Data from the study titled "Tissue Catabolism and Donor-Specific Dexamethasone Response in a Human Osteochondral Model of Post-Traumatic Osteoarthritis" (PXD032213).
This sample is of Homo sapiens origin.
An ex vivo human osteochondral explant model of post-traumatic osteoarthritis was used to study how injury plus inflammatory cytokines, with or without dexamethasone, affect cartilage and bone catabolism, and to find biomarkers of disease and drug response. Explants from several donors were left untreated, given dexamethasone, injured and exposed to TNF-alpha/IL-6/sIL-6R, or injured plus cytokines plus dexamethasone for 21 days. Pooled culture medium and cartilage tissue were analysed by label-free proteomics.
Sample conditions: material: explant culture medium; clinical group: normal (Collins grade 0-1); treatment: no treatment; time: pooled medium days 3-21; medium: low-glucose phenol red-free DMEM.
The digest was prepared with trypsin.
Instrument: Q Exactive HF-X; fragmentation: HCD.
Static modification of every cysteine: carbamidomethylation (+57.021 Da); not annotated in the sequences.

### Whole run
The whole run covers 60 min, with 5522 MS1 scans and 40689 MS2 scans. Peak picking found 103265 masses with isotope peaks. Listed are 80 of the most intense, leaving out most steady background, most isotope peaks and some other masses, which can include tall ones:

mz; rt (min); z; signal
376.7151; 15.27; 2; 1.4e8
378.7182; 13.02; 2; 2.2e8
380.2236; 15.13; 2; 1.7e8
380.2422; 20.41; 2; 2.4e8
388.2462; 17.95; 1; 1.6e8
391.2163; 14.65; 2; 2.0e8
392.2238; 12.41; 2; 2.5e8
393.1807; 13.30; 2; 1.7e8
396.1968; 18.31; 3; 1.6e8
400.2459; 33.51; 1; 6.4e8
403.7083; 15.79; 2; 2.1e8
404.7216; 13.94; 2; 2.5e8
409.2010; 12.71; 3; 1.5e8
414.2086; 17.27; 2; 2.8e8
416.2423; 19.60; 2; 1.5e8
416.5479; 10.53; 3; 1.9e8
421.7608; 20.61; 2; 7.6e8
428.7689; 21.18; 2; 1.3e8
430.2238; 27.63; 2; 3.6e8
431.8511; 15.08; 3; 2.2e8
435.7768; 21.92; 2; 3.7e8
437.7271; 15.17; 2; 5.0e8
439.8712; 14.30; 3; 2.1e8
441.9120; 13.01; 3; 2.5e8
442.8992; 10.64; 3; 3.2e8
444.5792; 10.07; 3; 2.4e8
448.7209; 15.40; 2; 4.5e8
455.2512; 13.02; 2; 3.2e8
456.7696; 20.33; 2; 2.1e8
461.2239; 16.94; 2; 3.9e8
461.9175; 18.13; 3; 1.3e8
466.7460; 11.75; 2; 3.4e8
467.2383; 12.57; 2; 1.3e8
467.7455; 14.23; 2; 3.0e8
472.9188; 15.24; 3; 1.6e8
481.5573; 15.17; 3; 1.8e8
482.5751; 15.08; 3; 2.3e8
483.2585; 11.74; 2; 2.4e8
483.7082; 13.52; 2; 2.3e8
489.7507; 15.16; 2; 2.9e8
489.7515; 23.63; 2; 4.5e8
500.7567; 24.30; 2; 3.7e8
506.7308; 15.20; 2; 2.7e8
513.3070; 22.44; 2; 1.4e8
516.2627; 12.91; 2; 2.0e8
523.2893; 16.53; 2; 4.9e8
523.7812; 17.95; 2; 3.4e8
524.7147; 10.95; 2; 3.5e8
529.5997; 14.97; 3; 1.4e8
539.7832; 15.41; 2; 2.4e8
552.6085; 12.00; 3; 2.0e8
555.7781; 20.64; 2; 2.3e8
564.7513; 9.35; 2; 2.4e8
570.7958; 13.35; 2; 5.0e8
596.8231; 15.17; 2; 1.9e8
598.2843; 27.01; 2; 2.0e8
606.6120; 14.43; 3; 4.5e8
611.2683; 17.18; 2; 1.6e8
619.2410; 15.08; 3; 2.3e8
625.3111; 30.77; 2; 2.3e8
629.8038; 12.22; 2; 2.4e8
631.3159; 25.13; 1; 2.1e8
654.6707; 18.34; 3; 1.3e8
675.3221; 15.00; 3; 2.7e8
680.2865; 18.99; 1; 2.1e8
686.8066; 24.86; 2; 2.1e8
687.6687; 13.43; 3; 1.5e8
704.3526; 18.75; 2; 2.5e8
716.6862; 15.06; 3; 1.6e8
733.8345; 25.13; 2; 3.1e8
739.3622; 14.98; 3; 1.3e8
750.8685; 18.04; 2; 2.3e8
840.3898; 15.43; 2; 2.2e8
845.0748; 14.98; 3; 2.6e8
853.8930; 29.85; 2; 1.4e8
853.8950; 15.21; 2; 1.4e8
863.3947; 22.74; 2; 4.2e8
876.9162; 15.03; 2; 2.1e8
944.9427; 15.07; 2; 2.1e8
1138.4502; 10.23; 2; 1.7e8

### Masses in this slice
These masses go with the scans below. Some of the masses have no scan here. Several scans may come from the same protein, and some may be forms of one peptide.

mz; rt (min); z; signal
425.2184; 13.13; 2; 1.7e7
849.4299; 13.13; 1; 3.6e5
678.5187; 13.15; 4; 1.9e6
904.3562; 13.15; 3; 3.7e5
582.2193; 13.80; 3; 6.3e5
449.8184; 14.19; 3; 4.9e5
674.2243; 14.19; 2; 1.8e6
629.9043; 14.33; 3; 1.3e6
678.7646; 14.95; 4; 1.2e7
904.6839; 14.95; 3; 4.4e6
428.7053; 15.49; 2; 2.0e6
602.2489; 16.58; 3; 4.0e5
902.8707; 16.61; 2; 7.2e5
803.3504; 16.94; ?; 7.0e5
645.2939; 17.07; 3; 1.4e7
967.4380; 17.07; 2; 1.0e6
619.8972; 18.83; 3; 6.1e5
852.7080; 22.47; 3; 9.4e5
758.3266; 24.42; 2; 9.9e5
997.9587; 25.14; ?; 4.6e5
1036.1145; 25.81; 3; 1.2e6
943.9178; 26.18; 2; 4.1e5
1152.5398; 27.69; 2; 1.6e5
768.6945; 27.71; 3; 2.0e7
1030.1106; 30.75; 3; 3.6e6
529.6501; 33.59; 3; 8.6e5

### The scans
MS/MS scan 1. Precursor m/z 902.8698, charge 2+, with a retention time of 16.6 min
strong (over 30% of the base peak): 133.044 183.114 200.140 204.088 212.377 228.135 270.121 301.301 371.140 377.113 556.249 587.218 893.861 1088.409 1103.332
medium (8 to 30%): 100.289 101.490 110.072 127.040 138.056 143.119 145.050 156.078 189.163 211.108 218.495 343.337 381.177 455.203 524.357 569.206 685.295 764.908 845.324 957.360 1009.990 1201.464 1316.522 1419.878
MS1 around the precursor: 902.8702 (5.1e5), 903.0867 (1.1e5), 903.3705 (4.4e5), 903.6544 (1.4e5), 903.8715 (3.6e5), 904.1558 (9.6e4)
Fragment annotation: 270.12 = y2+ +HN, 455.20 = y4+ +GQ, 556.25 = y5+ +T, 685.30 = y6+ +E, 845.32 = y7+ +C, 1088.41 = y9+ +NE, 1316.52 = y11+ +DI, 228.14 = b2+ +QV, 211.11 = b2-NH3+, 371.14 = b3-NH3+, 587.22 = b5-NH3+, 200.14 = a2+, 893.86 = precursor-H2O++, 377.11 = internal CTD, 110.07 = Imm-H, 133.04 = Imm-C(cam)
Interpretation: QVCTDINECETGQHN - high

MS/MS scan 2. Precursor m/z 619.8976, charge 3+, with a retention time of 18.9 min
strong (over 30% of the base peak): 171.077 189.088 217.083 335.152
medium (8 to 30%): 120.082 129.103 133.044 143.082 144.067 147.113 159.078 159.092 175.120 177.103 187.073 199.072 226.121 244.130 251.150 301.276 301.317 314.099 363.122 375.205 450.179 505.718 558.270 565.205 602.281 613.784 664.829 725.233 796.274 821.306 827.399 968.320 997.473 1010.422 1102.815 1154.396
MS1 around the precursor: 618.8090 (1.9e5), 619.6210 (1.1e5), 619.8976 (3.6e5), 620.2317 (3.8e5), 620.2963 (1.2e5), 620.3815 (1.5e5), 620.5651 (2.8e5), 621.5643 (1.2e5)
Fragment annotation: 175.12 = y1+ +R, 335.15 = y2+ +C, 450.18 = y3+ +N[Deamidated], 565.21 = y4+ +D, 725.23 = y5+ +C, 363.12 = y5++, 796.27 = y6+ +A, 968.32 = y8+ +GD, 1154.40 = y9+ +W, 821.31 = y13++, 217.08 = b2+ +N[Deamidated]T, 199.07 = b2-H2O+, 314.10 = b3-H2O+, 189.09 = a2+, 159.08 = internal DA-CO, 187.07 = internal DA, 244.13 = internal DK, 133.04 = Imm-C(cam), 159.09 = Imm-W
Interpretation: N[Deamidated]TDEDKWGDACDN[Deamidated]CR - fairly high

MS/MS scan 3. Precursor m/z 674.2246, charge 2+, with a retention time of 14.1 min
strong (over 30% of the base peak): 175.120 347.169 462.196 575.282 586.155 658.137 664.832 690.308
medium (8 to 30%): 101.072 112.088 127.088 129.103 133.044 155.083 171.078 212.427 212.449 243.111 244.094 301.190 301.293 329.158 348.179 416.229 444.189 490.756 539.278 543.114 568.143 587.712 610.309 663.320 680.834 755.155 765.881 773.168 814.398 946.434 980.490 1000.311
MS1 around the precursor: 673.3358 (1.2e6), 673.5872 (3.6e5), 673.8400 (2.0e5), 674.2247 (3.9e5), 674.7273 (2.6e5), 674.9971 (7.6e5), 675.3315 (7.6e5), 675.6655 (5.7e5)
Fragment annotation: 175.12 = y1+ +R, 347.17 = y3+ +GD, 462.20 = y4+ +D, 575.28 = y5+ +I, 690.31 = y6+ +D, 244.09 = b3+ +GDA, 543.11 = b5+ +CD[Cation:Al], 658.14 = b6+ +D, 773.17 = b7+ +D, 329.16 = y3-H2O+, 444.19 = y4-H2O+, 755.16 = b7-H2O+, 112.09 = Imm-R-NH3, 133.04 = Imm-C(cam)
Interpretation: GDACDDDIDGDR + an aluminium ion in place of three protons (+23.958 Da) (site open) - fairly high

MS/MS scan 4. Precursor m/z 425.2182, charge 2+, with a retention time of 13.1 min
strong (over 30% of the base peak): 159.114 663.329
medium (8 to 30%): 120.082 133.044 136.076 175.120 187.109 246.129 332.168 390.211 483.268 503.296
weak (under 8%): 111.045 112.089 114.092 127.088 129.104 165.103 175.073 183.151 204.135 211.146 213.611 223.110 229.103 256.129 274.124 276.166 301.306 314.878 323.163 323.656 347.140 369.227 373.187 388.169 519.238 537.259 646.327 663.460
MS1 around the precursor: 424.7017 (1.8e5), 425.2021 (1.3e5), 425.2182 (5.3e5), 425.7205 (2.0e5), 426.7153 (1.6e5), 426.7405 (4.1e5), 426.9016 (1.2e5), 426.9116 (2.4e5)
Fragment annotation: 175.12 = y1+ +R, 276.17 = y2+ +T, 390.21 = y3+ +N, 503.30 = y4+ +I, 663.33 = y5+ +C, 332.17 = y5++, 187.11 = b2+ +SV, 347.14 = b3+ +C, 373.19 = y3-NH3+, 323.16 = y5-H2O++, 323.66 = y5-NH3++, 159.11 = a2+, 246.13 = internal CI-CO, 274.12 = internal CI, 388.17 = internal CIN, 112.09 = Imm-R-NH3, 133.04 = Imm-C(cam)
Interpretation: SVCINTR - high

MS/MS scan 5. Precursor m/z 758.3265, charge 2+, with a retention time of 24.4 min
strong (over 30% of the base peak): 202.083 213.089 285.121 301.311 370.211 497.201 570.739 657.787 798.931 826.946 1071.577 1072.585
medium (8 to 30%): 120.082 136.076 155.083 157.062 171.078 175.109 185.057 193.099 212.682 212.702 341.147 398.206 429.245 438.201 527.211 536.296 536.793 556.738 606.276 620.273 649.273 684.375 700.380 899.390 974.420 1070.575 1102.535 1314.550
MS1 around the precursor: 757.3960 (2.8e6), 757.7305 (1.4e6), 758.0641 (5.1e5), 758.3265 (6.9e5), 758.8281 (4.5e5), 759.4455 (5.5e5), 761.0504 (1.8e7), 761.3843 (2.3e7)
Fragment annotation: 175.11 = y2+ +VG, 974.42 = y9+, 657.79 = y12++ +PDQ, 202.08 = b2+ +SN, 649.27 = y12-NH3++, 185.06 = b2-NH3+, 120.08 = Imm-F
Interpretation: SNPDQADVDHDFVG - low

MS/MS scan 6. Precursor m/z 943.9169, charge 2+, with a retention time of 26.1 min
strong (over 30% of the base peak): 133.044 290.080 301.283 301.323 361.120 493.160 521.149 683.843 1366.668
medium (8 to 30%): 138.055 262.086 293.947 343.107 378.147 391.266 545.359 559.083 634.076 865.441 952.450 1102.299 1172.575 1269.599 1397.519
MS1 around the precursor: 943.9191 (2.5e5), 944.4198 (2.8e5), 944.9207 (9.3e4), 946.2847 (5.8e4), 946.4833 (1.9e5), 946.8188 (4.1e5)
Fragment annotation: 865.44 = y9+, 1172.58 = y12+ +GYS, 1269.60 = y13+ +P, 1366.67 = y14+ +P, 683.84 = y14++, 290.08 = b2+ +CE, 361.12 = b3+ +A, 521.15 = b4+ +C, 343.11 = b3-H2O+, 133.04 = a1+, 262.09 = a2+
Interpretation: CEACPPGYSGPTHQGVGL - fairly high

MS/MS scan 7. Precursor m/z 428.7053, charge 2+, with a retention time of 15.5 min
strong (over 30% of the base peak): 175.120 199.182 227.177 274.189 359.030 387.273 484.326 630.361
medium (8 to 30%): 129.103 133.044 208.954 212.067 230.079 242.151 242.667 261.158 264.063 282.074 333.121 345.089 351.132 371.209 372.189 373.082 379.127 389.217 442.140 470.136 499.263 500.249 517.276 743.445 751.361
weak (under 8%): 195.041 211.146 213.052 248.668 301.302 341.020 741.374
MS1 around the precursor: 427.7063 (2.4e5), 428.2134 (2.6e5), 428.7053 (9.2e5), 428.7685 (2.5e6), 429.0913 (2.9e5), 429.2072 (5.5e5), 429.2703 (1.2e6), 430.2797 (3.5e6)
Fragment annotation: 175.12 = y1+ +R, 274.19 = y2+ +V, 387.27 = y3+ +L, 484.33 = y4+ +P, 242.67 = y4++, 741.37 = y6+ +N[Ammonia-loss]C, 213.05 = b2+ +DN[Ammonia-loss], 373.08 = b3+ +C, 470.14 = b4+ +P, 195.04 = b2-H2O+, 345.09 = a3+, 442.14 = a4+, 133.04 = Imm-C(cam)
Interpretation: DN[Ammonia-loss]CPLVR - medium

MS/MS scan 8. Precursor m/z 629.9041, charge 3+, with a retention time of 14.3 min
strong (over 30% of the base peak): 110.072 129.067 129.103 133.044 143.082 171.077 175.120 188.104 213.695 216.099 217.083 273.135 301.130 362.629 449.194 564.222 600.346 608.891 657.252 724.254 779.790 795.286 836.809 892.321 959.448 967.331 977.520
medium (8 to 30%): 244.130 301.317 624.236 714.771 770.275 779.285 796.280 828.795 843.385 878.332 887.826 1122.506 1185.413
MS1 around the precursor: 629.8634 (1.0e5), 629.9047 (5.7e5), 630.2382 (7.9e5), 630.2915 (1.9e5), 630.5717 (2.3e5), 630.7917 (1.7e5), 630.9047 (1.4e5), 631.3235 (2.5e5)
Fragment annotation: 175.12 = y1+ +R, 449.19 = y3+ +NC, 564.22 = y4+ +D, 724.25 = y5+ +C, 362.63 = y5++, 795.29 = y6+ +A, 967.33 = y8+ +GD, 1185.41 = y9+ +W[Dioxidation], 657.25 = y10++ +K, 714.77 = y11++ +D, 779.29 = y12++ +E, 836.81 = y13++ +D, 216.10 = b2+ +NT, 892.32 = y7-H2O+, 770.28 = y12-H2O++, 878.33 = y14-H2O++, 188.10 = a2+, 624.24 = precursor-NH3+++, 217.08 = internal TD, 244.13 = internal DK, 133.04 = Imm-C(cam)
Interpretation: NTDEDKW[Dioxidation]GDACDNCR - fairly high

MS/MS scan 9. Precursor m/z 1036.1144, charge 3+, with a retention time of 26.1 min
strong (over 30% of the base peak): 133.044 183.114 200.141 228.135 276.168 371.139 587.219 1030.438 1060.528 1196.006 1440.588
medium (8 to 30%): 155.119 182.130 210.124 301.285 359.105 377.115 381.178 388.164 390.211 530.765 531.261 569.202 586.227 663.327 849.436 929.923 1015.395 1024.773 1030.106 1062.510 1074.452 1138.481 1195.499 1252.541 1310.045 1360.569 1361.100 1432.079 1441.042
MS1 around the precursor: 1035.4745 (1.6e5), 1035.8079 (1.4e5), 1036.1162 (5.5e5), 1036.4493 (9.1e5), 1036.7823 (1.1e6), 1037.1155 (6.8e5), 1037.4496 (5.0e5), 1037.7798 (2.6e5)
Against scan 4, this peptide measures about 2256.90 Da heavier. Recurring here: scan 4's y2+, y3+ and y5+.
Fragment annotation: 276.17 = y2+ +TR, 390.21 = y3+ +N, 663.33 = y5+ +CI, 849.44 = y7+ +SV, 1060.53 = y9+ +PN, 530.77 = y9++, 1138.48 = y19++, 1195.50 = y20++ +N, 228.14 = b2+ +QV, 388.16 = b3+ +C, 210.12 = b2-H2O+, 371.14 = b3-NH3+, 586.23 = b5-H2O+, 587.22 = b5-NH3+, 1015.40 = b17-NH3++, 200.14 = a2+, 1030.11 = precursor-H2O+++, 1030.44 = precursor-NH3+++, 359.11 = internal CTD-H2O, 377.12 = internal CTD, 133.04 = Imm-C(cam)
Interpretation: QVCTDINECETGQHN[Deamidated]CVPNSVCINTR - low; or QVCTDINECETGQ[Deamidated]HNCVPNSVCINTR - very low
The doubt is over which residue is modified.

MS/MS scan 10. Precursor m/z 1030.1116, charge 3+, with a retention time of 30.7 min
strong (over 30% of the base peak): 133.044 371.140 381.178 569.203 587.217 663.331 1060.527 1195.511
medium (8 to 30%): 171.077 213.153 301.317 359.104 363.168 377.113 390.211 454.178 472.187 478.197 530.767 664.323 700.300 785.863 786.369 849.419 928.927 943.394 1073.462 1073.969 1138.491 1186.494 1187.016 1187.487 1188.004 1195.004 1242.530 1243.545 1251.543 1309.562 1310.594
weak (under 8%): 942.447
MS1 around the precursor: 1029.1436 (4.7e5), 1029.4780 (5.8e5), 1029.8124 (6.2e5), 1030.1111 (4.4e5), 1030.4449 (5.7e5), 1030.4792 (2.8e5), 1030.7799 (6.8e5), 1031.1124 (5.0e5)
Fragment annotation: 390.21 = y3+ +NTR, 663.33 = y5+ +CI, 849.42 = y7+ +SV, 1060.53 = y9+ +PN, 530.77 = y9++, 785.86 = y13++, 928.93 = y16++ +TGQ, 1073.46 = y18++ +CE, 1195.00 = y20++ +NE, 1251.54 = y21++ +I, 371.14 = b3+ +[Gln->pyro-Glu]-QVC, 472.19 = b4+ +T, 587.22 = b5+ +D, 700.30 = b6+ +I, 943.39 = b8+ +NE, 1186.49 = y20-NH3++, 1242.53 = y21-H2O++, 454.18 = b4-H2O+, 569.20 = b5-H2O+, 359.10 = internal CTD-H2O, 377.11 = internal CTD, 133.04 = Imm-C(cam), 786.37 = y13++ isotope, 1073.97 = y18++ isotope, 1195.51 = y20++ isotope
Interpretation: [Gln->pyro-Glu]-QVCTDINECETGQHNCVPNSVCINTR - fairly high

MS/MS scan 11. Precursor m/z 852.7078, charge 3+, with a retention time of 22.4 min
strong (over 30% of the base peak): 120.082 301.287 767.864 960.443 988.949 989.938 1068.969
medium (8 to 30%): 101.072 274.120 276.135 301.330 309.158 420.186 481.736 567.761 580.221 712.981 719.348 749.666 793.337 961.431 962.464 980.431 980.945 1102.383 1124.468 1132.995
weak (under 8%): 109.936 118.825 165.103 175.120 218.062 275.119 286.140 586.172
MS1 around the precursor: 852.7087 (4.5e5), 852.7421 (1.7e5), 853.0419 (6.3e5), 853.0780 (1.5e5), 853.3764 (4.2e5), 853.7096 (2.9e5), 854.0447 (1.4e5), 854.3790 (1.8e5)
Fragment annotation: 175.12 = y1+ +R, 962.46 = y8+, 481.74 = y8++, 567.76 = y10++ +GD, 767.86 = y14++, 960.44 = y17++ +PCQ, 988.95 = y18++ +G, 1068.97 = y19++ +C, 1133.00 = y20++ +Q, 420.19 = b4+, 580.22 = b5+ +C, 980.43 = y18-NH3++, 274.12 = b3-H2O+, 218.06 = internal CG, 276.14 = internal FQ, 101.07 = Imm-Q, 120.08 = Imm-F
Interpretation: GSFQCGPCQPGFVGDQASGCQRR - fairly high

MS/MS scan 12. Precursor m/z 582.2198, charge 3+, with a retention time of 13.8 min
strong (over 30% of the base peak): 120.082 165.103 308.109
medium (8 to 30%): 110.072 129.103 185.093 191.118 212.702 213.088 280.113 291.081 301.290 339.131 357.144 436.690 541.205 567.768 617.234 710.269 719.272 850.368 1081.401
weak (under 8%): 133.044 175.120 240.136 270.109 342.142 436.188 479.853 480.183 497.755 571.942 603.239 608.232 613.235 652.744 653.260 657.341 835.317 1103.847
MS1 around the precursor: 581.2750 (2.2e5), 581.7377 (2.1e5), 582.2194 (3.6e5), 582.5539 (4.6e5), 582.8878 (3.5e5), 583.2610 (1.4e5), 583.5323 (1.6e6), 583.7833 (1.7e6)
Fragment annotation: 342.14 = y3+ +HAD, 1081.40 = y9+, 541.21 = y9++, 613.24 = y11++ +GS, 719.27 = y13++ +PD, 479.85 = y13+++, 308.11 = b2+ +FC, 710.27 = y13-H2O++, 280.11 = a2+, 270.11 = internal PDG, 357.14 = internal PDGS, 110.07 = Imm-H, 120.08 = Imm-F, 133.04 = Imm-C(cam), 480.18 = y13+++ isotope
Interpretation: FCPDGSPSECHEHAD - fairly high

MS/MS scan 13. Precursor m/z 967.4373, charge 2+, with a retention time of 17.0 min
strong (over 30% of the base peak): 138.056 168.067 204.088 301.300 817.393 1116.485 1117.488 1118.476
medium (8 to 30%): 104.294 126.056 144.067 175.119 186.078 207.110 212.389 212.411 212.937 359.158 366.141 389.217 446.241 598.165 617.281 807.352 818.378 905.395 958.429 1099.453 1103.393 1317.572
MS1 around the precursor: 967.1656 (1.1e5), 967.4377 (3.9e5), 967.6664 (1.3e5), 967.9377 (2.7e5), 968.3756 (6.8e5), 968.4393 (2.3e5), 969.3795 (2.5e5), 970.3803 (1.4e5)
Fragment annotation: 175.12 = y1+ +R, 389.22 = y3+ +VD, 818.38 = y7+, 905.40 = y8+ +S, 1117.49 = y10+ +PN[Deamidated], 1317.57 = y12+ +TV, 617.28 = b5+, 817.39 = b7+ +TV, 1116.49 = b10+ +PN[Deamidated]S, 1099.45 = b10-NH3+, 958.43 = precursor-H2O++
Interpretation: KDNCVTVPN[Deamidated]SGQEDVDR - fairly high

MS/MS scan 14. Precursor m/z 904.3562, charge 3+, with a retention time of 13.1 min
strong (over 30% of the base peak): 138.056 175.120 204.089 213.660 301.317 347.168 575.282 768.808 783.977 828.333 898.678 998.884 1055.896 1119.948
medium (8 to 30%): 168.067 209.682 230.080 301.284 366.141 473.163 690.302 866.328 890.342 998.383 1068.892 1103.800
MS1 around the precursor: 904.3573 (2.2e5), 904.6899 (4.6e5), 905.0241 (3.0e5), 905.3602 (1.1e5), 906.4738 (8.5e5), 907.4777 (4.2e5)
Relative to scan 3, the neutral mass is about 1363.61 Da heavier. Shared peaks include that scan's y1+, y3+, y5+ and y6+.
Fragment annotation: 175.12 = y1+ +R, 347.17 = y3+ +GD, 575.28 = y5+ +ID, 690.30 = y6+ +D, 768.81 = y14++, 890.34 = y16++ +QD, 998.38 = y18++ +TD, 1055.90 = y19++ +D, 1119.95 = y20++ +K, 230.08 = b2+ +ND, 473.16 = b4+ +DQ, 1068.89 = b19++, 898.68 = precursor-NH3+++, 998.88 = y18++ isotope
Interpretation: NDDQKDTDQDGRGDACDDDIDGDR - fairly high

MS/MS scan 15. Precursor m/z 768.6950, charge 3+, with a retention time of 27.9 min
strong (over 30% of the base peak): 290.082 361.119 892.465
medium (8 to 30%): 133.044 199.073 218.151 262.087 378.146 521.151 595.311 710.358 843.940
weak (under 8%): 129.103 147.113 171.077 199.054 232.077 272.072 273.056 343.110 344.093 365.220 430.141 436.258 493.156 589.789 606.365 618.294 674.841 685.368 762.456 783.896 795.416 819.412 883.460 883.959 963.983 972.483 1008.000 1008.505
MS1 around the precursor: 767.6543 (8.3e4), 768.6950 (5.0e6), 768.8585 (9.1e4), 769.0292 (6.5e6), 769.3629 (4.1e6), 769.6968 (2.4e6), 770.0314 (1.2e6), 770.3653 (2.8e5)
Against scan 6, this peptide measures about 417.24 Da heavier. The peaks in common include scan 6's b2+, b3+ and b4+. Shifted by that mass, divided by the ion's charge: scan 6's y14++ to 892.47 (y18++ here).
Fragment annotation: 147.11 = y1+ +K, 218.15 = y2+ +A, 365.22 = y3+ +F, 436.26 = y4+ +A, 606.37 = y6+ +GL, 762.46 = y8+ +GV, 685.37 = y14++, 795.42 = y16++ +GY, 843.94 = y17++ +P, 892.47 = y18++ +P, 972.48 = y19++ +C, 1008.00 = y20++ +A, 290.08 = b2+ +CE, 361.12 = b3+ +A, 521.15 = b4+ +C, 129.10 = y1-H2O+, 883.46 = y18-H2O++, 883.96 = y18-NH3++, 272.07 = b2-H2O+, 343.11 = b3-H2O+, 133.04 = a1+, 262.09 = a2+, 493.16 = a4+, 232.08 = internal AC, 1008.51 = y20++ isotope
Interpretation: CEACPPGYSGPTHQGVGLAFAK - high

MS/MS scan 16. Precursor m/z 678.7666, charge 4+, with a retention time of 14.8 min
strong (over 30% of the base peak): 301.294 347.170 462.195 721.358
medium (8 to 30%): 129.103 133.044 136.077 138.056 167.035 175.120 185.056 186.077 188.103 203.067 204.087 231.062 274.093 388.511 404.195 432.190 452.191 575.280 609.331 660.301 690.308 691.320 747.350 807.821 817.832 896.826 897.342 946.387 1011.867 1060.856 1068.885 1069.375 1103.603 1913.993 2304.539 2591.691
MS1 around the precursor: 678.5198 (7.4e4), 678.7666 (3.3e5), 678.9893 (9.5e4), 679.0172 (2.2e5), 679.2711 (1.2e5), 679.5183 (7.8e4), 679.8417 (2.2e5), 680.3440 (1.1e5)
Against scan 14, this peptide measures about 0.99 Da heavier. Shared peaks include scan 14's y1+, y3+, y5+ and y6+. Shifted by that mass, divided by the ion's charge: that scan's b19++ to 1069.38.
Fragment annotation: 175.12 = y1+ +R, 347.17 = y3+ +GD, 462.20 = y4+ +D, 575.28 = y5+ +I, 690.31 = y6+ +D, 231.06 = b2+ +N[Deamidated]D, 1011.87 = b18++, 1069.38 = b19++ +D, 807.82 = b15-H2O++, 1060.86 = b19-NH3++, 203.07 = a2+, 133.04 = Imm-C(cam)
Interpretation: N[Deamidated]DDQKDTDQDGRGDACDDDIDGDR - fairly high

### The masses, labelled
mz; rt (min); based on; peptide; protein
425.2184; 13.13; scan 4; SVCINTR; COMP
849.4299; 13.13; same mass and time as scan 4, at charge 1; SVCINTR; COMP
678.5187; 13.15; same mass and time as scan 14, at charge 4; NDDQKDTDQDGRGDACDDDIDGDR; COMP
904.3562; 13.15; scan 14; NDDQKDTDQDGRGDACDDDIDGDR; COMP
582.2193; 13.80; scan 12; FCPDGSPSECHEHAD; COMP
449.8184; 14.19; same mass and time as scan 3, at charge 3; GDACDDDIDGDR with an aluminium ion in place of three protons (+23.958 Da) (unlocalised); COMP
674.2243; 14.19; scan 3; GDACDDDIDGDR with an aluminium ion in place of three protons (+23.958 Da); the site is not settled; COMP
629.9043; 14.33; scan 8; NTDEDKW[Dioxidation]GDACDNCR; COMP
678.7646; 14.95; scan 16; N[Deamidated]DDQKDTDQDGRGDACDDDIDGDR; COMP
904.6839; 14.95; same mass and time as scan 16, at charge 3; N[Deamidated]DDQKDTDQDGRGDACDDDIDGDR; COMP
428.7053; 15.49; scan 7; DN[Ammonia-loss]CPLVR (uncertain); COMP, if the peptide is right
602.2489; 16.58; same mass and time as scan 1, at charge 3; QVCTDINECETGQHN; COMP
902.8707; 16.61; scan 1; QVCTDINECETGQHN; COMP
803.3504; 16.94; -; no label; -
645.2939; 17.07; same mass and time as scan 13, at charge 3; KDNCVTVPN[Deamidated]SGQEDVDR; COMP
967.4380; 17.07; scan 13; KDNCVTVPN[Deamidated]SGQEDVDR; COMP
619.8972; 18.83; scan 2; N[Deamidated]TDEDKWGDACDN[Deamidated]CR; COMP
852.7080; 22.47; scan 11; GSFQCGPCQPGFVGDQASGCQRR; COMP
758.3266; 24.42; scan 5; SNPDQADVDHDFVG (uncertain); COMP, if the peptide is right
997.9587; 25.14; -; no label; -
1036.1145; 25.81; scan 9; QVCTDINECETGQHN[Deamidated]CVPNSVCINTR (uncertain); COMP, if the peptide is right
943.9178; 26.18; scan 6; CEACPPGYSGPTHQGVGL; COMP
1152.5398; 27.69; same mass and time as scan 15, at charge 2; CEACPPGYSGPTHQGVGLAFAK; COMP
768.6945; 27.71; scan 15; CEACPPGYSGPTHQGVGLAFAK; COMP
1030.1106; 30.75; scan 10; [Gln->pyro-Glu]-QVCTDINECETGQHNCVPNSVCINTR; COMP
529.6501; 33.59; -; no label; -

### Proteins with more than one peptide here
- Scans 1, 2, 3, 4, 6, 8, 10, 11, 12, 13, 14, 15 and 16: 11 peptides of Cartilage oligomeric matrix protein (COMP, P49747). These scans cover residues 151-172, 176-224, 228-242, 289-305, 338-352 and 356-379 of its 757 residues. Scans 5, 7 and 9 may belong here too.